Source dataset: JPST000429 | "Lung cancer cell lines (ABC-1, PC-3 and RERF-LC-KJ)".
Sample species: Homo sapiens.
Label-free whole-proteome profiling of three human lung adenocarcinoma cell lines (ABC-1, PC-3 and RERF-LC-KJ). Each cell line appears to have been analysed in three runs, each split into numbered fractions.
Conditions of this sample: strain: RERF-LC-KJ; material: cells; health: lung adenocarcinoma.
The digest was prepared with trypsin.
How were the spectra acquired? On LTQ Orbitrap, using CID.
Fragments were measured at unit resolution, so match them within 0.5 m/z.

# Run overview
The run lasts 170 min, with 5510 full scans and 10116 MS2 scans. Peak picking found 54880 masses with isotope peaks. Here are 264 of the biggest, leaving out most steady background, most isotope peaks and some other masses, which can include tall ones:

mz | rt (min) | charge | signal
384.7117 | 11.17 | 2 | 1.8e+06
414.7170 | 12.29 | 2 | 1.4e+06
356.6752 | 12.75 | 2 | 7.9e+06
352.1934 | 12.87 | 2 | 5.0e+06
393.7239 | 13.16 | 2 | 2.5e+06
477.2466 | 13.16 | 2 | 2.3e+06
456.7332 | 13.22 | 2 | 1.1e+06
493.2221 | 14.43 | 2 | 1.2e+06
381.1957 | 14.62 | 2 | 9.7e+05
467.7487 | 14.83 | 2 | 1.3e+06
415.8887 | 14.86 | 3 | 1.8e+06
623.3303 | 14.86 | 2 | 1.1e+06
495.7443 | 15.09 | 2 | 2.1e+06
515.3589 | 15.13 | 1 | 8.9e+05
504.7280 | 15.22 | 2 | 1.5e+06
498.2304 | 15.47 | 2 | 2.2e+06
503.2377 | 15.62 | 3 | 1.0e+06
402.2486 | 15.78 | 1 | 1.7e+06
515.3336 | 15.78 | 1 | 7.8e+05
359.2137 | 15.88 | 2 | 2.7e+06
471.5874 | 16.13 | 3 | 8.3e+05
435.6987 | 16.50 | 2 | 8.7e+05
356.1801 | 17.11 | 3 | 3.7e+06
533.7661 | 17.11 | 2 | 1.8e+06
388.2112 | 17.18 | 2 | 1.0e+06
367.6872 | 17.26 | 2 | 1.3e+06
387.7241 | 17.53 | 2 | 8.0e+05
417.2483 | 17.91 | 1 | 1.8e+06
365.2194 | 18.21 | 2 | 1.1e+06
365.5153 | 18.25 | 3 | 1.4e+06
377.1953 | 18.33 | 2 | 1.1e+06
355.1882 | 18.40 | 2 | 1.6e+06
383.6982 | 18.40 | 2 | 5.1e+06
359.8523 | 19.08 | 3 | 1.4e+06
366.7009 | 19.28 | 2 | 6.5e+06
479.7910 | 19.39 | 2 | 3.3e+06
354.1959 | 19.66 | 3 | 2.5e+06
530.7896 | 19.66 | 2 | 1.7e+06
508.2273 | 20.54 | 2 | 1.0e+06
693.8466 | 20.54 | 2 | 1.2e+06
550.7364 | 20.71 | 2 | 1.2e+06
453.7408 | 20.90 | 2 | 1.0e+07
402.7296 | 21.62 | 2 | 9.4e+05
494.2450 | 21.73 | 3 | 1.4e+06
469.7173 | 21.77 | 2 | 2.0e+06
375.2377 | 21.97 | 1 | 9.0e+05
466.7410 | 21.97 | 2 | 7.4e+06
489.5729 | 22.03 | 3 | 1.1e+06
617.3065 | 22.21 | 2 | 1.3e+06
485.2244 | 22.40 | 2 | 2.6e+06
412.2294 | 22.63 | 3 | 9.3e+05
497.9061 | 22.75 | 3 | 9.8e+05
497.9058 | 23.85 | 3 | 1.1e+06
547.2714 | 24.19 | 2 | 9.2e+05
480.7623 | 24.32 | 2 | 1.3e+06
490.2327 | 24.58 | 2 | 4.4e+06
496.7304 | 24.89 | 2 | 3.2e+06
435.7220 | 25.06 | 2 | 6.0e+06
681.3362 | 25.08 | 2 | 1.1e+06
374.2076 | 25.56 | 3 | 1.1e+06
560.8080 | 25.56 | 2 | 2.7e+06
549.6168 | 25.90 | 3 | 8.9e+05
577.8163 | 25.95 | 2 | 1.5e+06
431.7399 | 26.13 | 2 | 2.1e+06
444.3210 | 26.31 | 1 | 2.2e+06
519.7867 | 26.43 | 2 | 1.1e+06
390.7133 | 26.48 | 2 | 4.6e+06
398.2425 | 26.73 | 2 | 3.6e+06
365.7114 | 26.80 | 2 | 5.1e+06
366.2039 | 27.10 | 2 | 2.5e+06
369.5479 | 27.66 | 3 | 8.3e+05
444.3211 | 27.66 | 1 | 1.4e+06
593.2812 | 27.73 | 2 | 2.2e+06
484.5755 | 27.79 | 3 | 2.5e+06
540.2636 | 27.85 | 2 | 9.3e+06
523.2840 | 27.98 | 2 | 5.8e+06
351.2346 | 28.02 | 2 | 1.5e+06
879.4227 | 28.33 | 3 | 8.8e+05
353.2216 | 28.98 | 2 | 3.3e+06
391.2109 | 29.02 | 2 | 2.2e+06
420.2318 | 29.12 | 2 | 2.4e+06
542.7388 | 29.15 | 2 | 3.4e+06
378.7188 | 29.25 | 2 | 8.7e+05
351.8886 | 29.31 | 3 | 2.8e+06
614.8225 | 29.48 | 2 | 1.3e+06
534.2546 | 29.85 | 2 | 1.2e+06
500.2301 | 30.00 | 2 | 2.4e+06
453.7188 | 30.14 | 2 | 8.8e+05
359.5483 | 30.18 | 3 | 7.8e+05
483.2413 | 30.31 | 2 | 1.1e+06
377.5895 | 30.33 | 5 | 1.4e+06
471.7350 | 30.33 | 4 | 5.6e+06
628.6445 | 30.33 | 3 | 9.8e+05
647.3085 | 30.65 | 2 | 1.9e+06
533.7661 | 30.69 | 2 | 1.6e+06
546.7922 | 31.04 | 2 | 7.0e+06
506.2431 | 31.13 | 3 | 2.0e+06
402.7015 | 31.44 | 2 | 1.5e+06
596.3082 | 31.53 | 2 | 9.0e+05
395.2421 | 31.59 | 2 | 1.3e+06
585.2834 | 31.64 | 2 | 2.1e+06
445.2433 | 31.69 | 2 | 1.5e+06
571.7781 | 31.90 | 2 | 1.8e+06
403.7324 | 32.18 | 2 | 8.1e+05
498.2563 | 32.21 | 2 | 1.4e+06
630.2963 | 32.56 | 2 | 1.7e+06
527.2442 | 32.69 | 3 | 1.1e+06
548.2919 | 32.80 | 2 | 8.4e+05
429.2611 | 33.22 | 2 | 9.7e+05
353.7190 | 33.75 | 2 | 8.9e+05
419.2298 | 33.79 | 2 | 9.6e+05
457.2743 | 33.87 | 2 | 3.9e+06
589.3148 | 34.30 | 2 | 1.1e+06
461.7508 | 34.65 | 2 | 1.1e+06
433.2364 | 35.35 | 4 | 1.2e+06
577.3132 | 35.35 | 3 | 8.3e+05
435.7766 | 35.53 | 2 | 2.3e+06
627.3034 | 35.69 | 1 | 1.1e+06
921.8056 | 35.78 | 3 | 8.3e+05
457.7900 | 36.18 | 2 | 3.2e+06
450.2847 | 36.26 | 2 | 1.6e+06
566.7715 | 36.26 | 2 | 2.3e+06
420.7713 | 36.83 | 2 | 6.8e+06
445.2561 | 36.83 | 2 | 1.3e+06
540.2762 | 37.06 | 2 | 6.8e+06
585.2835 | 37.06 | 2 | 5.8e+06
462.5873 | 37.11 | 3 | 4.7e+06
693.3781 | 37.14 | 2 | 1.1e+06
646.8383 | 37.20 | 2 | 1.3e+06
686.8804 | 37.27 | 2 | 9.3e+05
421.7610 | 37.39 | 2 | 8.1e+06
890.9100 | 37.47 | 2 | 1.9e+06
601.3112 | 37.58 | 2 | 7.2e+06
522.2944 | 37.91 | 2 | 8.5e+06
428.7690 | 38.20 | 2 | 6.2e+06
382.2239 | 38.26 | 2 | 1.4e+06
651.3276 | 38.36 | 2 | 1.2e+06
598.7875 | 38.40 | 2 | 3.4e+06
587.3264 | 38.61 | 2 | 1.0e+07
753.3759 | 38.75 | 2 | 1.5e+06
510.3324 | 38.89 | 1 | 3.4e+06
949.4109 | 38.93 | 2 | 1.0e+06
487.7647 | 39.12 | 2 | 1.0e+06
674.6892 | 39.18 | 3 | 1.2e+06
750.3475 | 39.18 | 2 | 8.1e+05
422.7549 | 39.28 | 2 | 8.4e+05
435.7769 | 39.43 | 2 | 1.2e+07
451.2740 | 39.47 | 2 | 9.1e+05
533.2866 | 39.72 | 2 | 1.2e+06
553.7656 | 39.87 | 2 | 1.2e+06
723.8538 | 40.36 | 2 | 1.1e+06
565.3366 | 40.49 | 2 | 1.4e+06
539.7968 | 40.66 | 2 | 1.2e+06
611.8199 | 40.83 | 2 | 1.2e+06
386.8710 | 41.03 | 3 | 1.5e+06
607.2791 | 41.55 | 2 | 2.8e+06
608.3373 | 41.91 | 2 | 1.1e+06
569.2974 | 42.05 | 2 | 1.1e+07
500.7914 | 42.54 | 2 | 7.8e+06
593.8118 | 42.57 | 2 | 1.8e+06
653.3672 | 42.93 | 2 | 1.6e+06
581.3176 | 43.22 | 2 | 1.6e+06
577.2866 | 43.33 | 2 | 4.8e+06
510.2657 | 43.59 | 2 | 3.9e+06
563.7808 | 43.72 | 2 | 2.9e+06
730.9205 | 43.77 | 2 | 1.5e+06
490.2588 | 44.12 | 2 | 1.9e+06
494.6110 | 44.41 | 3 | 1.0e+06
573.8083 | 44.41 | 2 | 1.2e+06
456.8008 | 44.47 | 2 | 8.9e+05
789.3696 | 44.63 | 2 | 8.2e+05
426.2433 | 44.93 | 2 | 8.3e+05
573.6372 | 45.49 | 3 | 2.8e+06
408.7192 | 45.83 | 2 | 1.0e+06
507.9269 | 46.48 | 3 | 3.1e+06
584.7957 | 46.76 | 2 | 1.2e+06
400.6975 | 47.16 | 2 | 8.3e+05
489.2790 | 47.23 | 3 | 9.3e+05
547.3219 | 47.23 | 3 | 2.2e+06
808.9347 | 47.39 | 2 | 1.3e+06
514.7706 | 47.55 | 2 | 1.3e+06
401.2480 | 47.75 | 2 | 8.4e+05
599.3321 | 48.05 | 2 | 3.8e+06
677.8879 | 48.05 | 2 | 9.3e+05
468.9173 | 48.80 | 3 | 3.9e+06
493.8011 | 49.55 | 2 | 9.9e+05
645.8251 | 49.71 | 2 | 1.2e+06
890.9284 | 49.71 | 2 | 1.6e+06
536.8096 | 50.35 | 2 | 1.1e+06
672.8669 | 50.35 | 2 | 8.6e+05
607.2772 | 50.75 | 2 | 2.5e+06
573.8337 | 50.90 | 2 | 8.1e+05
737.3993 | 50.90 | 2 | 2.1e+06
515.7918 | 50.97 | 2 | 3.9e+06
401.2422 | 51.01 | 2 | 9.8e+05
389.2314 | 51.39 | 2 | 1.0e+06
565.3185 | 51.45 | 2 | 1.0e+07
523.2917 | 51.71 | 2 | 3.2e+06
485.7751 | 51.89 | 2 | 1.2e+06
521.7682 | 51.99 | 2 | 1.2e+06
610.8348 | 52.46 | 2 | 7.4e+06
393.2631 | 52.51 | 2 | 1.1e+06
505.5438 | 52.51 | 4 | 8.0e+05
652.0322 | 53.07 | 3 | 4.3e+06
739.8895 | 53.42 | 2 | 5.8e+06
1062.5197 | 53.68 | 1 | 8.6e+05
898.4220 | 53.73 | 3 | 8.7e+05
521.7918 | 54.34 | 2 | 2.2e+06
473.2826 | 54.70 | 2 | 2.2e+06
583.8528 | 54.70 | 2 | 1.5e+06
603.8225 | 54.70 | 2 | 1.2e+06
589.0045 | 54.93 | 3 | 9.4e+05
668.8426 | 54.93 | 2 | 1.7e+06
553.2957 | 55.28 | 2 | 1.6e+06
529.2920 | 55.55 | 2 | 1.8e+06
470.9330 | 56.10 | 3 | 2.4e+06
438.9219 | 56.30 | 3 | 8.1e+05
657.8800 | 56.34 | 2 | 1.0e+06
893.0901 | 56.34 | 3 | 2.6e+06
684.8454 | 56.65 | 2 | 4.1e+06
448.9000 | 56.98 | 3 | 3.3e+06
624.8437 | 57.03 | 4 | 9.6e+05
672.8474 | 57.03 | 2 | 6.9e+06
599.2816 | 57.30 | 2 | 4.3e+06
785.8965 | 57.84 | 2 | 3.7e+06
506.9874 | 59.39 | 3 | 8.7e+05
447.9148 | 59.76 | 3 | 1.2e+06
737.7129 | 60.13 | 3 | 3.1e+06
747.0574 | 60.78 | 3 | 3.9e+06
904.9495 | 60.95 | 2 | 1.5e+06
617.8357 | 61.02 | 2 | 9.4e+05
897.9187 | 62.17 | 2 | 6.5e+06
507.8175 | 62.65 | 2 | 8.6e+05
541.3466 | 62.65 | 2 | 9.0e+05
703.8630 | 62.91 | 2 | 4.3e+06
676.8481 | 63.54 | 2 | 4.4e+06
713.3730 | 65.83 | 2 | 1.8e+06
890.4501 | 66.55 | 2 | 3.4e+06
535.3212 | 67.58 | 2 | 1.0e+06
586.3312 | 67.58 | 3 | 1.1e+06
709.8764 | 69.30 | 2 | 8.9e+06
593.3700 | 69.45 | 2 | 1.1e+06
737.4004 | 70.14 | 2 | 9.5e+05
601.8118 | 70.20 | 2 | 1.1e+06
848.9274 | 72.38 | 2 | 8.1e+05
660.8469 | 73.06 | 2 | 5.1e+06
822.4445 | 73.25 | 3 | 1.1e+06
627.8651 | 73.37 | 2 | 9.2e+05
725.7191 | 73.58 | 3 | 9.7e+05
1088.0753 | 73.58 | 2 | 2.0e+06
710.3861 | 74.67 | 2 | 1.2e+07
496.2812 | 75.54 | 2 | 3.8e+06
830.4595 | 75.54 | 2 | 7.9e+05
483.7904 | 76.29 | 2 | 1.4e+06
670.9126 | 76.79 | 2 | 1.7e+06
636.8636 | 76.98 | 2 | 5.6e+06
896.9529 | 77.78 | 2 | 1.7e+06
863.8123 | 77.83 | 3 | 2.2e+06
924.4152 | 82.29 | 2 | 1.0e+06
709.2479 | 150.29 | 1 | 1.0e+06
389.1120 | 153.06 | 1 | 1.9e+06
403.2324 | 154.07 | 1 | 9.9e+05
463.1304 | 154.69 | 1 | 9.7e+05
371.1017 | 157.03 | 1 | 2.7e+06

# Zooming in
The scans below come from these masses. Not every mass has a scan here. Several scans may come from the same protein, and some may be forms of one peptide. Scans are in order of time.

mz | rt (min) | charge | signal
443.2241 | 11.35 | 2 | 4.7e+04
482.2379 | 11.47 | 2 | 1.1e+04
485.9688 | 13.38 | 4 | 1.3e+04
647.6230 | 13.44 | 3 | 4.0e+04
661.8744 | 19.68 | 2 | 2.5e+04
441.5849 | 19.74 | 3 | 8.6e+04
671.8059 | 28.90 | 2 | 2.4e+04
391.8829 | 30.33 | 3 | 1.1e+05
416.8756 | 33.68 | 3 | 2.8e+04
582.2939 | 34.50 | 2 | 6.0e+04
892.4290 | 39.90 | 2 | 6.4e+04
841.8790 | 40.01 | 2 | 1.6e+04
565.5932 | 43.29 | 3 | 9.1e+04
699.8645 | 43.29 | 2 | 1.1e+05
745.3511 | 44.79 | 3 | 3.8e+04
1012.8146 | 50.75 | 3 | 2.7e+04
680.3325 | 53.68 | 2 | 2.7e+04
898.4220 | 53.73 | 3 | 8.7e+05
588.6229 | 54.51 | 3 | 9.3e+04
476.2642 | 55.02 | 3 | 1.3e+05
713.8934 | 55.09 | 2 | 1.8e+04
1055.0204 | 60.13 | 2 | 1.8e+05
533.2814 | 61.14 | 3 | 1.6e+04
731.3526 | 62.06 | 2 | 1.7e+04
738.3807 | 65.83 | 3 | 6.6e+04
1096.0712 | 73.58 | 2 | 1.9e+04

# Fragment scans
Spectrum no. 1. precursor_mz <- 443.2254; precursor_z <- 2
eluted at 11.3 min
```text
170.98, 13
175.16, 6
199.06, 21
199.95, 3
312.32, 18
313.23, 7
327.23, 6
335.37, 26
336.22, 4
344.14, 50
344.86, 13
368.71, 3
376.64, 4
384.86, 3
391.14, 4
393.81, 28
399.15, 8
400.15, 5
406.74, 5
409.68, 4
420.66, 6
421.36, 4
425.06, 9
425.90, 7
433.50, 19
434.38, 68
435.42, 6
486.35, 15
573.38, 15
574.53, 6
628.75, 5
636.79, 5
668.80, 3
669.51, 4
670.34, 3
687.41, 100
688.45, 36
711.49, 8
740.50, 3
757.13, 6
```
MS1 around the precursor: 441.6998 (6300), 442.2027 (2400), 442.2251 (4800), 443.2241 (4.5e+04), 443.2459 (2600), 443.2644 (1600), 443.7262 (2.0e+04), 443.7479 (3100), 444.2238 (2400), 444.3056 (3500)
Hits: {"VVNSC[+71.0371]HR": 0.90}
From: T-complex protein 1 subunit epsilon (CCT5, P48643)
Ions assigned: y1 = 175.16, y2 = 312.32, y3 = 486.35, y4 = 573.38, y5 = 687.41, y5++ = 344.14, y6++ = 393.81, b2 = 199.06, b6 = 711.49, y5-H2O = 669.51, y5-H2O++ = 335.37, p-H2O++ = 434.38, y5 isotope = 688.45

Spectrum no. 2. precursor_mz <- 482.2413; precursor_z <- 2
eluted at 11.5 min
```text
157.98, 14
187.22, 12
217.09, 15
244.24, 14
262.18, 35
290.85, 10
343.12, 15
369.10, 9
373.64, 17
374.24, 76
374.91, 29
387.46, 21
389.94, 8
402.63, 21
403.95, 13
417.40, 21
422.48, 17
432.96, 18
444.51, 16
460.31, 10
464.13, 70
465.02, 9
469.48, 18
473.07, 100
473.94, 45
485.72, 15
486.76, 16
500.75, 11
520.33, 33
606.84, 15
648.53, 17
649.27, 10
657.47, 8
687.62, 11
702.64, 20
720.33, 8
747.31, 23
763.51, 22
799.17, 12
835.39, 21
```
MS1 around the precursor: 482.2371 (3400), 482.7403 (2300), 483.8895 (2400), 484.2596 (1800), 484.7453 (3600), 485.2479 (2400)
Hits: {"TDVKEEDK": 0.90}
From: Histone deacetylase 2 (HDAC2, Q92769)
Ions assigned: y2 = 262.18, y4 = 520.33, y5 = 648.53, y6 = 747.31, y6++ = 374.24, b2 = 217.09, b4 = 444.51, y2-H2O = 244.24, p-H2O++ = 473.07

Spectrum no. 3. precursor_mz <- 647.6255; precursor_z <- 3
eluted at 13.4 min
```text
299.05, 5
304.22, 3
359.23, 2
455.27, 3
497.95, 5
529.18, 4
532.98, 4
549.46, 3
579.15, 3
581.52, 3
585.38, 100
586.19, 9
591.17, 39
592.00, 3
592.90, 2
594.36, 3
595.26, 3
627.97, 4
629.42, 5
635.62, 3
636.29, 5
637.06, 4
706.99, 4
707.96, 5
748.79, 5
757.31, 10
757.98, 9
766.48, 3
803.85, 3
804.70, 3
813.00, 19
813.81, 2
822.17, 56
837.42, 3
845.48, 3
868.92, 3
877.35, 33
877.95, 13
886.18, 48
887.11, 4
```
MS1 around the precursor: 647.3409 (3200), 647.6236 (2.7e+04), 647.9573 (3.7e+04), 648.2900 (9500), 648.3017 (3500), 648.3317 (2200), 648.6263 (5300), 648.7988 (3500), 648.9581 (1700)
Hits: {"AVQETDDTSHQEAAC[+71.0371]HK": 0.85}
From: Alpha-1-antiproteinase (SERPINA1, P34955, Bos taurus), a common contaminant
Ions assigned: y13++ = 757.31, y14++ = 822.17, y15++ = 886.18, y15+++ = 591.17, b3 = 299.05, y14-H2O++ = 813.00

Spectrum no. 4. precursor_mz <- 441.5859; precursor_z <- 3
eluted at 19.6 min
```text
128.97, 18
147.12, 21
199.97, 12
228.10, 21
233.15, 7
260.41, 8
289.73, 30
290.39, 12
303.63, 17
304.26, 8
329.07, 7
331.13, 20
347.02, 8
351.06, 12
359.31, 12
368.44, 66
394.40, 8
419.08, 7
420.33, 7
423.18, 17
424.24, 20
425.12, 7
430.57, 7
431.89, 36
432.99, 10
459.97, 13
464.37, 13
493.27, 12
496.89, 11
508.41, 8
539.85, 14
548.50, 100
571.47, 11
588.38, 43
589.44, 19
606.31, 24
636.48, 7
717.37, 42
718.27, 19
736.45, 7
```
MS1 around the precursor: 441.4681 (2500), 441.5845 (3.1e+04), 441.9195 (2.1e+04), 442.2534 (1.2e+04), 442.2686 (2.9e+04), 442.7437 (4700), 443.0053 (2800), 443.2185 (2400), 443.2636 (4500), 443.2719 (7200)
Hits: {"GSDVKTM(ox)LSKLK": 0.85}
From: Kinase non-catalytic C-lobe domain-containing protein 1 (KNDC1, Q76NI1)
Ions assigned: y1 = 147.12, y7++ = 419.08, b7-H2O = 717.37, y6++ or b7++ = 368.44, y5 or b6 = 588.38, b7-H2O isotope = 718.27

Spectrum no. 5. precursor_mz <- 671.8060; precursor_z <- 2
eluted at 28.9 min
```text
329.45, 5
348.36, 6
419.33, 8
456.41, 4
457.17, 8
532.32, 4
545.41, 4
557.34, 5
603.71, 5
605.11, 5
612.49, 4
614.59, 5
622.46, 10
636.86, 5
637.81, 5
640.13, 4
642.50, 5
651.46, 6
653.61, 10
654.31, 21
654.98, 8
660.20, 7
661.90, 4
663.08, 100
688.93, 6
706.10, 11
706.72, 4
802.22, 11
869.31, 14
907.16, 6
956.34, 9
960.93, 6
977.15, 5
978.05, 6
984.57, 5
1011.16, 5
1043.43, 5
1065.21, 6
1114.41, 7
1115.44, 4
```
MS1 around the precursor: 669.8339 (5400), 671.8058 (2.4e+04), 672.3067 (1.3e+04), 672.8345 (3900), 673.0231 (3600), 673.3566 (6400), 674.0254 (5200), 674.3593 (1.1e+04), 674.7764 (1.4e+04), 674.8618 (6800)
Hits: {"QTEDYC[+71.0371]LASNK": 0.90}
From: Kunitz-type protease inhibitor 1 (SPINT1, O43278)
Ions assigned: y4 = 419.33, y5 = 532.32, y6 = 706.10, y7 = 869.31, y9++ = 557.34, b4-NH3 = 457.17, b7-NH3 = 907.16, b9-NH3 = 1065.21, p-H2O++ = 663.08

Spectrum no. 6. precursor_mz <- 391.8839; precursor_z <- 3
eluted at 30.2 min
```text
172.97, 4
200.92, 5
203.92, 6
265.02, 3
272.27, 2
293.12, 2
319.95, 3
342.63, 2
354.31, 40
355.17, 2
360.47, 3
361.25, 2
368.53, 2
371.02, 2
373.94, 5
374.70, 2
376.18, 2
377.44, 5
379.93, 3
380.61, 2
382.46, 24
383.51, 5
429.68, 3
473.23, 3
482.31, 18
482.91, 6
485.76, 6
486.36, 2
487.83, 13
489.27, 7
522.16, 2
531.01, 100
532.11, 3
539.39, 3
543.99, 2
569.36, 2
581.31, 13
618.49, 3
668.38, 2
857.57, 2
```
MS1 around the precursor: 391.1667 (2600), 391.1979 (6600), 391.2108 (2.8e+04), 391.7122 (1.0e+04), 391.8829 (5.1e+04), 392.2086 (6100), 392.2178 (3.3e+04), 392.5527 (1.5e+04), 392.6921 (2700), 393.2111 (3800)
Hits: {"LQC[+71.0371]LNDVLGK": 0.35}
From: ATPase family AAA domain-containing protein 5 (ATAD5, Q96QE3), if the peptide is right
Ions assigned: y9++ = 531.01, b7 = 857.57, b8++ = 485.76

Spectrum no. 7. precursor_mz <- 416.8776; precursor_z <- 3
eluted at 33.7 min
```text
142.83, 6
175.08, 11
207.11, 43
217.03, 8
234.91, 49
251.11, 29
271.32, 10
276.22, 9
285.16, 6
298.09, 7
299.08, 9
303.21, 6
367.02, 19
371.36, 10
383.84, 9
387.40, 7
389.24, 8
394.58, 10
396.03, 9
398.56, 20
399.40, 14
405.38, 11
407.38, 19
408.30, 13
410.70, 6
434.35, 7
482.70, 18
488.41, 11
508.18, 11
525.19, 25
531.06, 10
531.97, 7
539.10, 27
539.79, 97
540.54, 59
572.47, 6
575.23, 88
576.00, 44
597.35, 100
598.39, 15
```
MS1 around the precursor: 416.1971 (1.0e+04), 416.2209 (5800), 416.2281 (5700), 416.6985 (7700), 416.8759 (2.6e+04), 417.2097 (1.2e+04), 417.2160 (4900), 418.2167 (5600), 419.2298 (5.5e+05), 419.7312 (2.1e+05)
Hits: {"VTEEGTELSQR": 0.75, "GESQTDIEITR": 0.05}
More than one sequence is compatible with the scan.
From: A-kinase anchor protein 9 (AKAP9, Q99996), if the peptide is right
Ions assigned under the best match: y1 = 175.08, y2 = 303.21, y7++ = 396.03, y9++ = 525.19, y10++ = 575.23, y2-H2O = 285.16

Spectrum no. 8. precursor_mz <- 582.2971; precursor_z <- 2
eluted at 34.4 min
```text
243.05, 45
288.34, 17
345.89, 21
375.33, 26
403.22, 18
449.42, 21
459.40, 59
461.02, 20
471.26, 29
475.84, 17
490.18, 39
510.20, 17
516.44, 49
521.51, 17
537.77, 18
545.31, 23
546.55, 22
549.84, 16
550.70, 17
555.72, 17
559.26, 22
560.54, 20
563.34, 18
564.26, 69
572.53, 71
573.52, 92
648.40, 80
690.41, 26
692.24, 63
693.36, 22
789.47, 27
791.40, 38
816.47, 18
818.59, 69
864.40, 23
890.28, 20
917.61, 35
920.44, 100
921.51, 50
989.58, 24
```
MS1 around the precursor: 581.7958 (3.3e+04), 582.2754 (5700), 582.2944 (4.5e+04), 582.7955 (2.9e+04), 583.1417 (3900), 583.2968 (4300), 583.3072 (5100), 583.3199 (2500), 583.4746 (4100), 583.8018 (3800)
Hits: {"ALDC[+71.0371]SEVTVR": 0.90}
From: Nicotinate phosphoribosyltransferase (NAPRT, Q6XQN6)
Ions assigned: y3 = 375.33, y6++ = 345.89, y7 = 864.40, y8++ = 490.18, b7 = 789.47, b9 = 989.58, b6 or y6 = 690.41, p-H2O++ = 573.52

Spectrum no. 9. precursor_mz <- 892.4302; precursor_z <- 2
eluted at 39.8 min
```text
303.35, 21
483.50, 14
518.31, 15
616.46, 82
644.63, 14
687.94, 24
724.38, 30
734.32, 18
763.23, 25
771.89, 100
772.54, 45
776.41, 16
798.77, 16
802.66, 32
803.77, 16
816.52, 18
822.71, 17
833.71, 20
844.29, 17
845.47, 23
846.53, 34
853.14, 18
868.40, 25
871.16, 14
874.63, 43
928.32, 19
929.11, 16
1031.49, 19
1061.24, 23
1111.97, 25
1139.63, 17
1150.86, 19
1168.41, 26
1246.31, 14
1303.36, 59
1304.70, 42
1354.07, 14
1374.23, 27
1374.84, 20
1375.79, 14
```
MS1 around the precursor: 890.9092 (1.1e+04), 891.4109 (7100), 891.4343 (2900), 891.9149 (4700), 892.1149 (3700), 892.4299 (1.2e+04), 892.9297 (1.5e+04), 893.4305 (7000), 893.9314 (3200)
Hits: {"LGAPAAGGEEEWGQQQR": 0.99}
From: Protein HEXIM1 (HEXIM1, O94992)
Ions assigned: y2 = 303.35, y5 = 616.46, y6 = 802.66, y10 = 1246.31, y11 = 1303.36, y12 = 1374.84, y12++ = 687.94, y14++ = 771.89, b9 = 724.38, b12 = 1168.41, y6 isotope = 803.77, y12 isotope = 1375.79

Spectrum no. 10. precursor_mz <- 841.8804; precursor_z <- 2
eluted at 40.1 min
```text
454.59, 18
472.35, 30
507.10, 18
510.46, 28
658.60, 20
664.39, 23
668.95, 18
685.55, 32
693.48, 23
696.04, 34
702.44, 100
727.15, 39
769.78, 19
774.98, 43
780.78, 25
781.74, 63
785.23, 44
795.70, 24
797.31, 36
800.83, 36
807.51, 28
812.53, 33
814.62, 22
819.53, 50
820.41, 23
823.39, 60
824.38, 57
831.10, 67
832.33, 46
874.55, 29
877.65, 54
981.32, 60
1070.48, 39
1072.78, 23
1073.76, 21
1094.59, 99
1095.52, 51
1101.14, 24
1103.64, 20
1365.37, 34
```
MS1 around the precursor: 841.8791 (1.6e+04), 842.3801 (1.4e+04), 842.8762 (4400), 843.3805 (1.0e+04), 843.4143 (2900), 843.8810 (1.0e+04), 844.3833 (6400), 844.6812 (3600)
Hits: {"SGSEEVLC[+71.0371]DSC[+71.0371]IGNK": 0.90}
From: Tripartite motif-containing protein 29 (TRIM29, Q14134)
Ions assigned: y7 = 807.51, y8 = 981.32, y9 = 1094.59, y13++ = 769.78, b7 = 702.44, b5-H2O = 472.35, y9 isotope = 1095.52

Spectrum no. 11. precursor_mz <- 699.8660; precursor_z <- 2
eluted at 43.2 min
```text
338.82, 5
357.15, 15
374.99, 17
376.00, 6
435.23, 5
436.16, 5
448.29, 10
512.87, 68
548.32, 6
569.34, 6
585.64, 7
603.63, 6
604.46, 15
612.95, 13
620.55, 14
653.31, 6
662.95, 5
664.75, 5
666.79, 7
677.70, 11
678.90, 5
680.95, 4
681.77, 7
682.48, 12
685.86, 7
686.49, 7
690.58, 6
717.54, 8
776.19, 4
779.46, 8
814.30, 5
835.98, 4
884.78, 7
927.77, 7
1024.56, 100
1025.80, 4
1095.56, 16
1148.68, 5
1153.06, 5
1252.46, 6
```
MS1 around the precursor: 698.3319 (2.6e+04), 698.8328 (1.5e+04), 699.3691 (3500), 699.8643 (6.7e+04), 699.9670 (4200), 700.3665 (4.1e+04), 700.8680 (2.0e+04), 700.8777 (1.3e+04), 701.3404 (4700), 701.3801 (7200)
Hits: not identified

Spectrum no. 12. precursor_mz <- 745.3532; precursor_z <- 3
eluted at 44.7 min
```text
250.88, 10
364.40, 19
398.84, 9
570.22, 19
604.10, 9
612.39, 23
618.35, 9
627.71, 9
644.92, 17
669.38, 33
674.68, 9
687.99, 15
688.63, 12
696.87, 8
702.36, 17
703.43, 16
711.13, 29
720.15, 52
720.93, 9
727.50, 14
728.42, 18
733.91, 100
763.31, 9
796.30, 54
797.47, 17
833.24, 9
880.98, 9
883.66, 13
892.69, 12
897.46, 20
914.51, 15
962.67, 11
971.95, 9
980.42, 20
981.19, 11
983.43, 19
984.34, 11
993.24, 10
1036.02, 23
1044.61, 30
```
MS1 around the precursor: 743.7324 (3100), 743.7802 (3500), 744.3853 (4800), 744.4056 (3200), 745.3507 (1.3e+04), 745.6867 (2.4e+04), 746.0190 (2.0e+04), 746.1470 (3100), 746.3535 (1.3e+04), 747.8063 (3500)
Hits: {"LHISPSNMTNQNTPEYMEK": 0.99}
From: Histone deacetylase 2 (HDAC2, Q92769)
Ions assigned: y4 = 570.22, y6 = 796.30, y6++ = 398.84, y7 = 897.46, y10++ = 627.71, y15++ = 892.69, b3 = 364.40, b11++ = 612.39, b12++ = 669.38, b13++ = 720.15, b15++ = 833.24, b16++ = 914.51, b17++ = 980.42, b18++ = 1044.61, y6 isotope = 797.47

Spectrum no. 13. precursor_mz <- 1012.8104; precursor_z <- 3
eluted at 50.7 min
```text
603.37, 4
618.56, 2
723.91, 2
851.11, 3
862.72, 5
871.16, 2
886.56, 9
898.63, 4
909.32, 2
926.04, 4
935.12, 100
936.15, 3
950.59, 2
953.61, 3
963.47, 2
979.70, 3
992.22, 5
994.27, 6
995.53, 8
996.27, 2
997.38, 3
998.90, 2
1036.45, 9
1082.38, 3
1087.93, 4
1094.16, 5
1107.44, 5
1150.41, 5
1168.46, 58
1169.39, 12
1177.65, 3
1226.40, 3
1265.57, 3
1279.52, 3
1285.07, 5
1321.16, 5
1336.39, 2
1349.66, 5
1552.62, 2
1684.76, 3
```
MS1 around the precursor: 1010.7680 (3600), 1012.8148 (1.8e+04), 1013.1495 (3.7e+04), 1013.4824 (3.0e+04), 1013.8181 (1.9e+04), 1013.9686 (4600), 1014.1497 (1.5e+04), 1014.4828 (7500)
Hits: {"PGPEGEGSLESQPPPLQTQAC[+71.0371]PESSC[+71.0371]LR": 0.90}
From: Protein HEXIM1 (HEXIM1, O94992)
Ions assigned: y8 = 1036.45, y9 = 1107.44, y15++ = 886.56, y16++ = 935.12, y17++ = 998.90, b12 = 1168.46, b13 = 1265.57, b17++ = 851.11, b21++ = 1087.93, y16-H2O++ = 926.04, b12-H2O = 1150.41, b12 isotope = 1169.39

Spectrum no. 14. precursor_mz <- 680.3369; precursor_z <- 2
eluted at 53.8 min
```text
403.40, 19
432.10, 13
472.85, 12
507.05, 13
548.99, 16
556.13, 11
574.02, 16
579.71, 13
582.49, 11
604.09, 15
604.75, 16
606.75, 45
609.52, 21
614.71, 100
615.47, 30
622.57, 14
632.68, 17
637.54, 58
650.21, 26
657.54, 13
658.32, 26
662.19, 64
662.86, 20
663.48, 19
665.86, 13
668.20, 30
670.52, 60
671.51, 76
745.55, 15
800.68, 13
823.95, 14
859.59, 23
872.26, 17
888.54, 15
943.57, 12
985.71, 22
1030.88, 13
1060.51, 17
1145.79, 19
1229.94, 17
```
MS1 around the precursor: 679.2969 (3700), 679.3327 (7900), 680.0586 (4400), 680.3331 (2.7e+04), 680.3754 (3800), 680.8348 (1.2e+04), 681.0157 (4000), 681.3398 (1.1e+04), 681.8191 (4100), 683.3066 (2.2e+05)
Hits: {"GRGGGGGGGGGGGGRER picked at isotope +2": 0.50}
From: Splicing factor U2AF 35 kDa subunit (U2AF1, Q01081), if the peptide is right
Ions assigned: y8 = 745.55, y10 = 859.59

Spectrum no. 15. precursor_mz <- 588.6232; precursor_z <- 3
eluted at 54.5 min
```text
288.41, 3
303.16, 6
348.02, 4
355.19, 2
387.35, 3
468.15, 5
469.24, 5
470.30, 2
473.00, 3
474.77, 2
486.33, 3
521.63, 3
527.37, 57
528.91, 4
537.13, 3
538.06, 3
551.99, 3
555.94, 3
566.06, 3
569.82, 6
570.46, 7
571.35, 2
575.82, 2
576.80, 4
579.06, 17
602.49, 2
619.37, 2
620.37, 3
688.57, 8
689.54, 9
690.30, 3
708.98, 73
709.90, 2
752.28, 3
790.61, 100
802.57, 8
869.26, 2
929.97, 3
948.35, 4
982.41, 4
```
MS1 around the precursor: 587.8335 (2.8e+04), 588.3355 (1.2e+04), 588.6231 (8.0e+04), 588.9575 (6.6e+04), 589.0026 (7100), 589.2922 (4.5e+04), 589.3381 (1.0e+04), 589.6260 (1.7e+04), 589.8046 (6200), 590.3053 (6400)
Hits: {"IM[+15.9949]SC[+71.0371]GMDHSLKLWR": 0.90}
From: Polycomb protein EED (EED, O75530)
Ions assigned: y6 = 802.57, y8++ = 527.37, y11++ = 708.98, y12++ = 752.28, b3 = 348.02, b5 = 579.06

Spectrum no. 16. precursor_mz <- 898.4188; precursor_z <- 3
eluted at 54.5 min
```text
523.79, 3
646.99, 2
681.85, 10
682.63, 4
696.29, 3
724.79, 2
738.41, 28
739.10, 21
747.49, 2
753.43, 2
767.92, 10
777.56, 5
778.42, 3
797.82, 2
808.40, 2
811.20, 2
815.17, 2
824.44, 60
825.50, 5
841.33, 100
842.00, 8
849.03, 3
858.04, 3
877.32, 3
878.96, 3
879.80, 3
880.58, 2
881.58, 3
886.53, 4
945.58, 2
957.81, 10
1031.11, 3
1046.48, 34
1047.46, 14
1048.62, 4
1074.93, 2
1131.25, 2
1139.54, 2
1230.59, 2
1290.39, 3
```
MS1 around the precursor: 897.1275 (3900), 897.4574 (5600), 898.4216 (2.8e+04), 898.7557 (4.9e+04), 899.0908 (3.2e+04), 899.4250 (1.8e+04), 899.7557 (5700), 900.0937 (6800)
Hits: {"LEESGWQVNNNM(ox)NHNMNKNVFR picked at isotope +2": 0.20, "LEESGWQVNNNMNHNM(ox)NKNVFR picked at isotope +2": 0.15}
The peaks do not settle the modification site.
From: Disks large-associated protein 5 (DLGAP5, Q15398), if the peptide is right
Ions assigned under the best match: y6 = 777.56, y12++ = 767.92, y13++ = 824.44, b16++ = 957.81, b10-H2O = 1139.54, y6 isotope = 778.42

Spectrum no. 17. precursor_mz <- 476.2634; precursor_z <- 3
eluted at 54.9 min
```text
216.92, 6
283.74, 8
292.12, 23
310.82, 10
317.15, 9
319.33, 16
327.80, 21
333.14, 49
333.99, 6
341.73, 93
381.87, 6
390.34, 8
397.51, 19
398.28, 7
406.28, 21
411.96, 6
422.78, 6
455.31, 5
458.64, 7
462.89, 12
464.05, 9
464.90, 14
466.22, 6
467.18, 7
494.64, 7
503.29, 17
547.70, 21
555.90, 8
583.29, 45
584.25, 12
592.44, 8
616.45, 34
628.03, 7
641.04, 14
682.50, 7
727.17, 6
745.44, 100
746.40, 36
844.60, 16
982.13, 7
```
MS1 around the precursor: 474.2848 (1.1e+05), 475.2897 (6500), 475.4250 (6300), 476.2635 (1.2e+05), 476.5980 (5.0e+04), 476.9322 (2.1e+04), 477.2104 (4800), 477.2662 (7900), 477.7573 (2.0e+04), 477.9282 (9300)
Hits: {"KDPNQVELWGLK": 0.99}
From: Kunitz-type protease inhibitor 1 (SPINT1, O43278)
Ions assigned: y3 = 317.15, y4 = 503.29, y5 = 616.45, y6 = 745.44, y7 = 844.60, y7++ = 422.78, y10++ = 592.44, b4 = 455.31, b5 = 583.29, b5++ = 292.12, b6 = 682.50, b6++ = 341.73, b7++ = 406.28, b8++ = 462.89, b9++ = 555.90, b6-H2O++ or b6-NH3++ = 333.14, b11++ or y11-H2O++ = 641.04, y6 isotope = 746.40

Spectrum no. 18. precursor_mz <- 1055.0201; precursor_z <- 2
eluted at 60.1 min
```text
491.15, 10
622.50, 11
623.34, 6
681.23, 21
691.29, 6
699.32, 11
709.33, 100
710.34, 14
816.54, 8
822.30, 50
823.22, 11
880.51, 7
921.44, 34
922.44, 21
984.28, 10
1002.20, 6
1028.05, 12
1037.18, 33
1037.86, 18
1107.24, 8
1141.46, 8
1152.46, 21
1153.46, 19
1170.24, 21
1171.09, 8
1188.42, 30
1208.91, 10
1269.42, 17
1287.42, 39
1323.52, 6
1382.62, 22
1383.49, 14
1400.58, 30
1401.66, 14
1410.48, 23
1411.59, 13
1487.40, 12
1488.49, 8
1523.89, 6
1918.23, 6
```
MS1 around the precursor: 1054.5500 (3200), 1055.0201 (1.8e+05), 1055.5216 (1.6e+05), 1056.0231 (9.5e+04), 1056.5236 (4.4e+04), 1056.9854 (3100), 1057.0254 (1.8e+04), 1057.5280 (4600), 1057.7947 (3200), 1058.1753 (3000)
Hits: {"ELQSQISDTSVVLSMDNSR": 0.99}
From: Keratin, type II cytoskeletal 8 (KRT8, P05787) (or a close relative)
Ions assigned: y4 = 491.15, y6 = 709.33, y7 = 822.30, y8 = 921.44, y10 = 1107.24, y12 = 1323.52, y13 = 1410.48, y14 = 1523.89, b6 = 699.32, b11 = 1188.42, b12 = 1287.42, b13 = 1400.58, y6-H2O = 691.29, b6-H2O = 681.23, b9-H2O = 984.28, b12-H2O = 1269.42, b13-H2O = 1382.62, y6 isotope = 710.34, y7 isotope = 823.22, y8 isotope = 922.44, b13-H2O isotope = 1383.49, b13 isotope = 1401.66, y13 isotope = 1411.59

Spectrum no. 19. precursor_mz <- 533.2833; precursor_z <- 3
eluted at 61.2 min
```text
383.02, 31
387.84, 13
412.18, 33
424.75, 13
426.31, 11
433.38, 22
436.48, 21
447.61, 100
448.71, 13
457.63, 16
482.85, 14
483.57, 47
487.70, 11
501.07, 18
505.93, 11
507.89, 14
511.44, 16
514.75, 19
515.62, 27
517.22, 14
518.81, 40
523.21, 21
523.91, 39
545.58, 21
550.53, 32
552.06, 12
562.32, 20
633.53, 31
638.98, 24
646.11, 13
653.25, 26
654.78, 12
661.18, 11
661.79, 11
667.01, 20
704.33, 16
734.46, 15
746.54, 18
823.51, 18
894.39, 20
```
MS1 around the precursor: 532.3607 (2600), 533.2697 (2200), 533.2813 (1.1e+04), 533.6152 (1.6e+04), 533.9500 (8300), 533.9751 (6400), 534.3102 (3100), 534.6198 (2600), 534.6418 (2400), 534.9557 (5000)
Hits: {"PSAAAAAIAVAAAEEER": 0.85, "M(ox)ERYQVAAAQAKSK picked at isotope +1": 0.05}
More than one sequence is compatible with the scan.
Ions assigned under the best match: y3 = 433.38, y4 = 562.32, y5 = 633.53, y6 = 704.33, b8 = 653.25, b10 = 823.51, b10++ = 412.18, b11 = 894.39, b11++ = 447.61, b12++ = 483.57, b13++ = 518.81

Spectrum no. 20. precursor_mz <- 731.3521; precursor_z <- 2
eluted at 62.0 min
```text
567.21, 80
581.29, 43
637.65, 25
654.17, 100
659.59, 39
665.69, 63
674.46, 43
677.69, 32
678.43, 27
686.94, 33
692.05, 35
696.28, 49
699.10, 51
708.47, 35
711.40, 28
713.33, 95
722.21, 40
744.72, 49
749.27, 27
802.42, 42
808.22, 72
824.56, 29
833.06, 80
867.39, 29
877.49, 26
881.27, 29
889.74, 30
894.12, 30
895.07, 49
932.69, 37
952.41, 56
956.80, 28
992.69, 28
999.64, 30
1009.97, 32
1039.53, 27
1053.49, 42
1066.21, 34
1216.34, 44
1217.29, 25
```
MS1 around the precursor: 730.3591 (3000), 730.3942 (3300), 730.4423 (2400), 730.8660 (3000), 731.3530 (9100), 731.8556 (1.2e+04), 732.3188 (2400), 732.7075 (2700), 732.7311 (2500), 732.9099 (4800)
Hits: {"TTSGYAGGLSSAYGGL": 0.90}
From: Keratin, type II cytoskeletal 8 (KRT8, P05787) (or a close relative)
Ions assigned: y6 = 567.21, y7 = 654.17, y9 = 824.56, y10 = 881.27, y11 = 952.41, b6 = 581.29, b9 = 808.22, b12 = 1053.49, b13 = 1216.34, y8-H2O = 749.27, b10-H2O = 877.49, a10 = 867.39, p-H2O++ = 722.21, b13 isotope = 1217.29

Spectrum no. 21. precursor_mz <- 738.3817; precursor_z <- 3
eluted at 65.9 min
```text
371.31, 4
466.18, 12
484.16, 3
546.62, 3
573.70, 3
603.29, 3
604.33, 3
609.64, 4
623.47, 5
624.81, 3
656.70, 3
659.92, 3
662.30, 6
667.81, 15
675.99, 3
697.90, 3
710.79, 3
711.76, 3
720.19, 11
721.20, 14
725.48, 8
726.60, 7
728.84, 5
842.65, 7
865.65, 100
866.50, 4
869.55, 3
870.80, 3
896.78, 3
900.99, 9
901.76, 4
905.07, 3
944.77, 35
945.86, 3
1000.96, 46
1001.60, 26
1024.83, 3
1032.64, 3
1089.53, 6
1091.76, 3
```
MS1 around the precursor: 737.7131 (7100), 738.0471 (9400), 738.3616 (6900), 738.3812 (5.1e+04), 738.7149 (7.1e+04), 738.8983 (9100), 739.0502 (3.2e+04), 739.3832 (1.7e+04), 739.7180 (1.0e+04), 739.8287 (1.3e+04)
Hits: {"RPRPGSRRGAPSSSGGSSSSGPK picked at isotope +1": 0.45}
From: Serine/threonine-protein kinase DCLK2 (DCLK2, Q8N568), if the peptide is right
Ions assigned: b10 = 1091.76, b14++ = 725.48, b18++ = 869.55

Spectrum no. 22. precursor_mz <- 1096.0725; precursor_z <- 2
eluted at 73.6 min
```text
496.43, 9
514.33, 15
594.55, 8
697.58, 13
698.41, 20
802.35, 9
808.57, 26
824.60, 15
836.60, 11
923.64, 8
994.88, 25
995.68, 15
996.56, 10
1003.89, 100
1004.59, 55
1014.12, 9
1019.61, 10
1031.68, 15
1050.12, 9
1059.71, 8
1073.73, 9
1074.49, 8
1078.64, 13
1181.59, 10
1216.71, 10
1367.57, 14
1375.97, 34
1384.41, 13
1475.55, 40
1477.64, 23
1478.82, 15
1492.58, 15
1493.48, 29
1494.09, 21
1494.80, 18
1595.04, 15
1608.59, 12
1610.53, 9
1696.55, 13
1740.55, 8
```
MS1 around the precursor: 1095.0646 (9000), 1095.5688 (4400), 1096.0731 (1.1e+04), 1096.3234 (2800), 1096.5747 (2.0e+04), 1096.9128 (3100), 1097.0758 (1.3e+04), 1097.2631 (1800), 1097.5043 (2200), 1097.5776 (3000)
Hits: unidentified

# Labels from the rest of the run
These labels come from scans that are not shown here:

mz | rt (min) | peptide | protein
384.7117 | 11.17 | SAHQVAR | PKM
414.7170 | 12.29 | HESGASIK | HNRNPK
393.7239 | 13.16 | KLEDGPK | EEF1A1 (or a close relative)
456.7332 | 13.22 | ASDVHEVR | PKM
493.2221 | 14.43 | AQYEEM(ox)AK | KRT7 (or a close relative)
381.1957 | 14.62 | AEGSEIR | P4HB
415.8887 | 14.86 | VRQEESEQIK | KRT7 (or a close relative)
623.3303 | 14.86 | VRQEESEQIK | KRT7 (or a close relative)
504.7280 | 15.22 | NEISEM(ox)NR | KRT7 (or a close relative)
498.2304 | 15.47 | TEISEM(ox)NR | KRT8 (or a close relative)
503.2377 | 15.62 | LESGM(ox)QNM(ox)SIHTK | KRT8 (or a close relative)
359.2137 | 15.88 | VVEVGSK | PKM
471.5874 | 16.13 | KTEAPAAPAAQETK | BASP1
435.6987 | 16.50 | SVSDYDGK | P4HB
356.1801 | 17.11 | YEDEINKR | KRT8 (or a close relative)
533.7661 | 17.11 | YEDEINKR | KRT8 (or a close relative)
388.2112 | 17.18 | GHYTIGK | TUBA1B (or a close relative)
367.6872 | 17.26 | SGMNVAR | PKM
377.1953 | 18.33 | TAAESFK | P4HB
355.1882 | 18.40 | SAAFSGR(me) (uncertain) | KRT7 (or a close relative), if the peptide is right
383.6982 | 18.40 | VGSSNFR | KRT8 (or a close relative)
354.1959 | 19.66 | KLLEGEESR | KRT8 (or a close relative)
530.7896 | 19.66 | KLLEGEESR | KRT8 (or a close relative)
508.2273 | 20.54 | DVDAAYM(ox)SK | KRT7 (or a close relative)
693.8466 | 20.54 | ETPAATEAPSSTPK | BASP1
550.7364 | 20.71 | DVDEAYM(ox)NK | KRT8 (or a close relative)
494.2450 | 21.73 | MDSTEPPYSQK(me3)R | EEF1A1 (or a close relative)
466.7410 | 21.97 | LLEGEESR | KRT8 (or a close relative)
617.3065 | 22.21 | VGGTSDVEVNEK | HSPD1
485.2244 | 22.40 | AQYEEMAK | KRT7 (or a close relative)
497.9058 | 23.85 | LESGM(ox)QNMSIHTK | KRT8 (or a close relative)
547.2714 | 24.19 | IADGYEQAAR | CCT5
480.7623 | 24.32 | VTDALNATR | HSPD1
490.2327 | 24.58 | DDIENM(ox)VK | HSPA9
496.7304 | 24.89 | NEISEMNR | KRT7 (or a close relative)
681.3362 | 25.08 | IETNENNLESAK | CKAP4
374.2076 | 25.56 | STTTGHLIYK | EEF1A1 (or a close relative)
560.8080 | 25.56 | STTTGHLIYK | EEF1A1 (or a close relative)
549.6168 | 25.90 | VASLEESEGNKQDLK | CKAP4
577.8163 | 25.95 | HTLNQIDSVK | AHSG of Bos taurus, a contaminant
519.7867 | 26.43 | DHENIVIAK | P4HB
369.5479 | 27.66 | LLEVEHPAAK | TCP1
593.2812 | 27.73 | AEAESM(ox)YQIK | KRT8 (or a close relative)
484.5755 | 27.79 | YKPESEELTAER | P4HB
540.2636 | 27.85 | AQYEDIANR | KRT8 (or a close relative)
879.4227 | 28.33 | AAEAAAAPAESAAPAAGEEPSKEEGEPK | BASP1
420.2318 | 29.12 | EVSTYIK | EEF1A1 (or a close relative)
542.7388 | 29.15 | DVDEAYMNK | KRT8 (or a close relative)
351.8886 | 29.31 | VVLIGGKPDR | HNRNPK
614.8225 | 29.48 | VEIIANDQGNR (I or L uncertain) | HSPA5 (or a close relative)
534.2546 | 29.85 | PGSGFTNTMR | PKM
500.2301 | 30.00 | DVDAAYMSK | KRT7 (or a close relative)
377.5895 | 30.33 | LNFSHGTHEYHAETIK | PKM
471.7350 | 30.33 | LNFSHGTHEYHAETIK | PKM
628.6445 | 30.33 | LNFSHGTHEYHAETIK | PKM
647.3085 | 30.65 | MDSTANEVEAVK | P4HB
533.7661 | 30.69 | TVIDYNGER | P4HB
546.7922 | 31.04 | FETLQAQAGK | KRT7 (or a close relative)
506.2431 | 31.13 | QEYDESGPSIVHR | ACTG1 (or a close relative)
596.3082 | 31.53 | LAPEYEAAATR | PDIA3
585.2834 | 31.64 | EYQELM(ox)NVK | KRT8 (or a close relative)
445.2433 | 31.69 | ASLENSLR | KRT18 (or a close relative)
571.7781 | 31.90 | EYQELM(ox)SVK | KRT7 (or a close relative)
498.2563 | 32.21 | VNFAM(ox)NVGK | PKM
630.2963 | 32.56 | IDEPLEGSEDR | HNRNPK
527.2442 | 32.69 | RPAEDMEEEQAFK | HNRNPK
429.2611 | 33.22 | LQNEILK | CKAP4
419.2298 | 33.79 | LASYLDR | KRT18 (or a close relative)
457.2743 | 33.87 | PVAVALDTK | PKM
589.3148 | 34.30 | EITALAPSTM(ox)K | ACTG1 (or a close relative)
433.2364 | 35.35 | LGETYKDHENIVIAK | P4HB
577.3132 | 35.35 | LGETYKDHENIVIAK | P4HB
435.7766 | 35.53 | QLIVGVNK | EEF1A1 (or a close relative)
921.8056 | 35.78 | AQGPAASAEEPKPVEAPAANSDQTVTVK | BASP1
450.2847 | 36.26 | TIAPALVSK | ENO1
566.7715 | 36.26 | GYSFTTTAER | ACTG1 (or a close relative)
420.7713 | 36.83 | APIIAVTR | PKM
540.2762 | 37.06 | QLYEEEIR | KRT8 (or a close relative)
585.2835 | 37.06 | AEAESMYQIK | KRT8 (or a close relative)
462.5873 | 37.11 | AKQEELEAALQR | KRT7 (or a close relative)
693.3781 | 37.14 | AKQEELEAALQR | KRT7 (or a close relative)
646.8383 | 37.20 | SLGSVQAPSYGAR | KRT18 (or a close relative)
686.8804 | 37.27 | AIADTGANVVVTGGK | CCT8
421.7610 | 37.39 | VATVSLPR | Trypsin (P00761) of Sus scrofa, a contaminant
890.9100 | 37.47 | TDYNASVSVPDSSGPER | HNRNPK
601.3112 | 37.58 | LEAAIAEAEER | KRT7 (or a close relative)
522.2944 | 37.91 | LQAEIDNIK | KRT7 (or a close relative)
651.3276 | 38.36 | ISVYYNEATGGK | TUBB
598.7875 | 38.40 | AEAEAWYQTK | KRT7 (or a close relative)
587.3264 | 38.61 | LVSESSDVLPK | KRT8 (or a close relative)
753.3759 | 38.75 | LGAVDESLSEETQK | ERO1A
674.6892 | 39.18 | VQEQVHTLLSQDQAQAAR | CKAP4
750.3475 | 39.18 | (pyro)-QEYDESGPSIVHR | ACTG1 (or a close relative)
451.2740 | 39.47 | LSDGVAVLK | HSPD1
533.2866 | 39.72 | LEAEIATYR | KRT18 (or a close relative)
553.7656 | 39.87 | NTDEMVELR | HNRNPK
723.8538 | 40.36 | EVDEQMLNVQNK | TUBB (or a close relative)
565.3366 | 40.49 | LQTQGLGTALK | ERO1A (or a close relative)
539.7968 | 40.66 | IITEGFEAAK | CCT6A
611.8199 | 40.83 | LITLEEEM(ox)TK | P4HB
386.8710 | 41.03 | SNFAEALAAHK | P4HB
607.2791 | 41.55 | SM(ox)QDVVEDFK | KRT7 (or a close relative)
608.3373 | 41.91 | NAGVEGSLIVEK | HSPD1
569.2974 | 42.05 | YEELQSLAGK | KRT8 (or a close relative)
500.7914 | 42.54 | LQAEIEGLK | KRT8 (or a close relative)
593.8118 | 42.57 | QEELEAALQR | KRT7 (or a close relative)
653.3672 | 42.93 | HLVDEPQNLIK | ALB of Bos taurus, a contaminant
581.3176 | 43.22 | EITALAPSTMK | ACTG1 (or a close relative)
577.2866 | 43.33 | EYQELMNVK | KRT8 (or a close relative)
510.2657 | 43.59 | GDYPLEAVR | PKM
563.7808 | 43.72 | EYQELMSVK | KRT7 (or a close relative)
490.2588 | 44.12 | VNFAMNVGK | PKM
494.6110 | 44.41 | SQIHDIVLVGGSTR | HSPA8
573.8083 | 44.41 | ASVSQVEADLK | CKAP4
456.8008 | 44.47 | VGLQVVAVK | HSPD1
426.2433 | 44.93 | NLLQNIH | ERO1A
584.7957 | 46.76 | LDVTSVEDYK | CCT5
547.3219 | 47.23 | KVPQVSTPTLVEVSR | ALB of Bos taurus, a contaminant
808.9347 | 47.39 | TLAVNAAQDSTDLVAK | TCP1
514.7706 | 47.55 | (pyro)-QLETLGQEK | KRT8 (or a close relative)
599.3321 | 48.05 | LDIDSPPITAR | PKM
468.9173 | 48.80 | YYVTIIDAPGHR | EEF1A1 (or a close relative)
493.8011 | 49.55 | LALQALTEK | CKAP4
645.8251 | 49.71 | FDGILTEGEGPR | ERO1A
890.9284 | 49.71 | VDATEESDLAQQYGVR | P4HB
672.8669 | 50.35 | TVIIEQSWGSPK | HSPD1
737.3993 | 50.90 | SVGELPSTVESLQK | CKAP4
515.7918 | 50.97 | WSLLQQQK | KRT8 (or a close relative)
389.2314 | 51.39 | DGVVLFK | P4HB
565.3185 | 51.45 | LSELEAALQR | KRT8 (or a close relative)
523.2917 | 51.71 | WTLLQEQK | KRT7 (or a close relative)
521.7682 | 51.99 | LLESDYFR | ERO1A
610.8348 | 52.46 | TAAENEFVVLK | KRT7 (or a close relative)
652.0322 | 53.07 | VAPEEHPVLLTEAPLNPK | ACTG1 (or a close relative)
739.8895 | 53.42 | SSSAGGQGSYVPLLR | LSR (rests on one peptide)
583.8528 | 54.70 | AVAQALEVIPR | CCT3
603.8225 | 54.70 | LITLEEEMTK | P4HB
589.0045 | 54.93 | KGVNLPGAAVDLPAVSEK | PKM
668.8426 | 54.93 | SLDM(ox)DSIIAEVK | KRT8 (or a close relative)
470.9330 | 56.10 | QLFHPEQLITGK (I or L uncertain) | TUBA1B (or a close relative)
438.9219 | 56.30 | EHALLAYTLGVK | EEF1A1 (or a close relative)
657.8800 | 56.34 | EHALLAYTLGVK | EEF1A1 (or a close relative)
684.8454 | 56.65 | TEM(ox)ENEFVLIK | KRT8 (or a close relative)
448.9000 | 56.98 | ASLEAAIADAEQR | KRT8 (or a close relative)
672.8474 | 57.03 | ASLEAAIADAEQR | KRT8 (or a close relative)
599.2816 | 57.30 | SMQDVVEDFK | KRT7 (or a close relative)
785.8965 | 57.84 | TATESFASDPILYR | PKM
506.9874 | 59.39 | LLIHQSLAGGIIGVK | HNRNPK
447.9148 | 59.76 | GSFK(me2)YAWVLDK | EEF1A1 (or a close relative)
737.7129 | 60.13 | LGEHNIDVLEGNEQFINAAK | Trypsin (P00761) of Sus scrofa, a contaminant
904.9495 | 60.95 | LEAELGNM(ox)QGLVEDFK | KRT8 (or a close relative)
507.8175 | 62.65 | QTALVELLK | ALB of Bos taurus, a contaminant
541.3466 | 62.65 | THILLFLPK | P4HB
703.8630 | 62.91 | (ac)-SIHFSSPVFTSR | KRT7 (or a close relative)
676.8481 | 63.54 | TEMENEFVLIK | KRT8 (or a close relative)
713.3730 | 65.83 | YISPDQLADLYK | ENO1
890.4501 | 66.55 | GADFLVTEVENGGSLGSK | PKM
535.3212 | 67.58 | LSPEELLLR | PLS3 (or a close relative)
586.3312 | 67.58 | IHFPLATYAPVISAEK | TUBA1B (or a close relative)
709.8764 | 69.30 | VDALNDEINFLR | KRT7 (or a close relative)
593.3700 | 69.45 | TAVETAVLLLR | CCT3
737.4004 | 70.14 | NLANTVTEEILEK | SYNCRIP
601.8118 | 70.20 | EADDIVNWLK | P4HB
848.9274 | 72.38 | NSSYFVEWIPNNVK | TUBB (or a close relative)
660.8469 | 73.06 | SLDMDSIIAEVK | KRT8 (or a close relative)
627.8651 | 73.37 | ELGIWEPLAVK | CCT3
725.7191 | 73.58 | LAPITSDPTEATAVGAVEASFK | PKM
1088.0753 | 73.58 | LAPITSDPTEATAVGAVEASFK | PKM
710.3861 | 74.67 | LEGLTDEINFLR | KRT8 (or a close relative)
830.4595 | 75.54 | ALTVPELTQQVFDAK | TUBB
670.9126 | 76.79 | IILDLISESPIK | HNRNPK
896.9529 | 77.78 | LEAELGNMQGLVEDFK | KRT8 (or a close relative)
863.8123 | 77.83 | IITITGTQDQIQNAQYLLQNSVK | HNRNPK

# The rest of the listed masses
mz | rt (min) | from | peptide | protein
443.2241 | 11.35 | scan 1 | VVNSC[+71.0371]HR | CCT5
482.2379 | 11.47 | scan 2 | TDVKEEDK | HDAC2
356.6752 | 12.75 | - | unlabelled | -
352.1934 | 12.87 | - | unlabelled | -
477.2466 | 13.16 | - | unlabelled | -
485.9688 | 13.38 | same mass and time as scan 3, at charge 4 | AVQETDDTSHQEAAC[+71.0371]HK | SERPINA1 of Bos taurus, a contaminant
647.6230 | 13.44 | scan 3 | AVQETDDTSHQEAAC[+71.0371]HK | SERPINA1 of Bos taurus, a contaminant
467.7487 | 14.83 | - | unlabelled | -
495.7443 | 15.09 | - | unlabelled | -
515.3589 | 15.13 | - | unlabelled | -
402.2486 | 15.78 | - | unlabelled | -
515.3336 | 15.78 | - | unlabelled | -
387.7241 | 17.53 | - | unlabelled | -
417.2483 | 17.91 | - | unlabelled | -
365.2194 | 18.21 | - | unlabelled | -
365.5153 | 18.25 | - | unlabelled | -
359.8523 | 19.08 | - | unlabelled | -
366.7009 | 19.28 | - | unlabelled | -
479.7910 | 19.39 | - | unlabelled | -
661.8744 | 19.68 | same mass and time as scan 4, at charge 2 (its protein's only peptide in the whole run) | GSDVKTM(ox)LSKLK | KNDC1 (rests on one peptide)
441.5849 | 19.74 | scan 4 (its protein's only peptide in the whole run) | GSDVKTM(ox)LSKLK | KNDC1 (rests on one peptide)
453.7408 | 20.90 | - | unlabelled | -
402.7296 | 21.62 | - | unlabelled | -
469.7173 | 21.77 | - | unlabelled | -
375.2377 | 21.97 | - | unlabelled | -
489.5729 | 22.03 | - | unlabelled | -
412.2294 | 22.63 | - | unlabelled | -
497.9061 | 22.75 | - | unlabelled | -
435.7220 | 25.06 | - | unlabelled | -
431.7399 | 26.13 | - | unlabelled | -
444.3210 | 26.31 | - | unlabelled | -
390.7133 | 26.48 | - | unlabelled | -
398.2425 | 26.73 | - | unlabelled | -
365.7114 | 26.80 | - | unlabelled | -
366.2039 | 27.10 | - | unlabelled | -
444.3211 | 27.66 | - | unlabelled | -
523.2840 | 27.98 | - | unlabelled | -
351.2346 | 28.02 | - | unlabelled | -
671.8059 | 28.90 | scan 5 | QTEDYC[+71.0371]LASNK | SPINT1
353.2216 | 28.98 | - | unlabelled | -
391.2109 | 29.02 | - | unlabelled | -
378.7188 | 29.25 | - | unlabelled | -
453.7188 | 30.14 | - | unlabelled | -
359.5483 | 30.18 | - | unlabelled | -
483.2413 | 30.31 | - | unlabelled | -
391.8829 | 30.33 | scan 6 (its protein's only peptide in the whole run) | LQC[+71.0371]LNDVLGK (only a guess) | ATAD5, if the peptide is right (rests on one peptide)
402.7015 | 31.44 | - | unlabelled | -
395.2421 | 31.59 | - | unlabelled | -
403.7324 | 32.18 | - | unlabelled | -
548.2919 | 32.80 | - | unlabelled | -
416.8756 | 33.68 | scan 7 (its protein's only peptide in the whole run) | VTEEGTELSQR (uncertain) | AKAP9, if the peptide is right (rests on one peptide)
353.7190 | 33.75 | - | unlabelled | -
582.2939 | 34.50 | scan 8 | ALDC[+71.0371]SEVTVR | NAPRT
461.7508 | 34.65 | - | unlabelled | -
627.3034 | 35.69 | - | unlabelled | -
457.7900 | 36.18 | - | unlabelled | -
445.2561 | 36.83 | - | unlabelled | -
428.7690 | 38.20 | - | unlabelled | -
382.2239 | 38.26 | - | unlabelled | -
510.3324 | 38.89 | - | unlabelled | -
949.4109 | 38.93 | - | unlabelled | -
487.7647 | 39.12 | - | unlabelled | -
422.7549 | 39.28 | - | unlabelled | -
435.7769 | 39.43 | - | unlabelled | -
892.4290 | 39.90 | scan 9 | LGAPAAGGEEEWGQQQR | HEXIM1
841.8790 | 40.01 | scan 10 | SGSEEVLC[+71.0371]DSC[+71.0371]IGNK | TRIM29
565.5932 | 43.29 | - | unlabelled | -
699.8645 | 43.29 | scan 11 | unlabelled | -
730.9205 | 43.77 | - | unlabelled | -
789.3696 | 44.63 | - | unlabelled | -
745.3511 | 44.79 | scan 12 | LHISPSNMTNQNTPEYMEK | HDAC2
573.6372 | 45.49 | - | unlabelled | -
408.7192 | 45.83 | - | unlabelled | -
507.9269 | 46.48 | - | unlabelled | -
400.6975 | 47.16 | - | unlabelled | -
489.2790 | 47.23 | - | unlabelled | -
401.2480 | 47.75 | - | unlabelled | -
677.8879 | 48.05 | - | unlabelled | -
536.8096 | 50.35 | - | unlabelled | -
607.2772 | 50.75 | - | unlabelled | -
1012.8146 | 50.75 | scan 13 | PGPEGEGSLESQPPPLQTQAC[+71.0371]PESSC[+71.0371]LR | HEXIM1
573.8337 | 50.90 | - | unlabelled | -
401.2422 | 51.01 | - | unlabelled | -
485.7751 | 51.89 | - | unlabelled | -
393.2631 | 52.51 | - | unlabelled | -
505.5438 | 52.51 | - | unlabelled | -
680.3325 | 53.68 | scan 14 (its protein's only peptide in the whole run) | GRGGGGGGGGGGGGRER picked at isotope +2 (only a guess) | U2AF1, if the peptide is right (rests on one peptide)
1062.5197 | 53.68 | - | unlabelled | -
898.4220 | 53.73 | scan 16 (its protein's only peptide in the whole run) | LEESGWQVNNNM(ox)NHNMNKNVFR picked at isotope +2 (only a guess) | DLGAP5, if the peptide is right (rests on one peptide)
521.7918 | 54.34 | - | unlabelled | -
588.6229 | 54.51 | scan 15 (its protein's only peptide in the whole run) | IM[+15.9949]SC[+71.0371]GMDHSLKLWR | EED (rests on one peptide)
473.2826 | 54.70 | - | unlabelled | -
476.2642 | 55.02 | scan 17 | KDPNQVELWGLK | SPINT1
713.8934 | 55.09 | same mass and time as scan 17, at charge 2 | KDPNQVELWGLK | SPINT1
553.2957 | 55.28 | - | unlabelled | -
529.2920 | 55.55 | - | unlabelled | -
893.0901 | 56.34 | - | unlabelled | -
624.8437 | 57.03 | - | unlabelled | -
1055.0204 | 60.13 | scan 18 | ELQSQISDTSVVLSMDNSR | KRT8 (or a close relative)
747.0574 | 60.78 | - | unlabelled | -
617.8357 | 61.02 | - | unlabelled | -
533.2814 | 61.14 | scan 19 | PSAAAAAIAVAAAEEER | -
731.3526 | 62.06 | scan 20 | TTSGYAGGLSSAYGGL | KRT8 (or a close relative)
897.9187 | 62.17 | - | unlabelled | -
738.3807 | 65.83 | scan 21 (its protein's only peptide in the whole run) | RPRPGSRRGAPSSSGGSSSSGPK picked at isotope +1 (only a guess) | DCLK2, if the peptide is right (rests on one peptide)
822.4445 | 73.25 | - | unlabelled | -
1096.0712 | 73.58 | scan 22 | unlabelled | -
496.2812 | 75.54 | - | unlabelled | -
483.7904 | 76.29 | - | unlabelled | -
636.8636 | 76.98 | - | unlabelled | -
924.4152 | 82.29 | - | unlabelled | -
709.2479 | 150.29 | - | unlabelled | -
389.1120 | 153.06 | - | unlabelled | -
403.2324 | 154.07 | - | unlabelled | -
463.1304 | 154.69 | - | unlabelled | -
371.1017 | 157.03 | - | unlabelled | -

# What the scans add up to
- Scans 2 and 12: 2 peptides of Histone deacetylase 2 (HDAC2, Q92769). These scans cover residues 344-362 and 459-466 of its 488 residues.
- Scans 5 and 17: 2 peptides of Kunitz-type protease inhibitor 1 (SPINT1, O43278). These scans cover residues 203-214 and 245-255 of its 529 residues.
- Scans 9 and 13: 2 peptides of Protein HEXIM1 (HEXIM1, O94992). These scans cover residues 59-86 and 130-146 of its 359 residues.
- Scans 18 and 20: 2 peptides of Keratin, type II cytoskeletal 8 (KRT8, P05787). These scans cover residues 234-252 and 415-430 of its 483 residues. 1 of the peptides could also come from a close relative.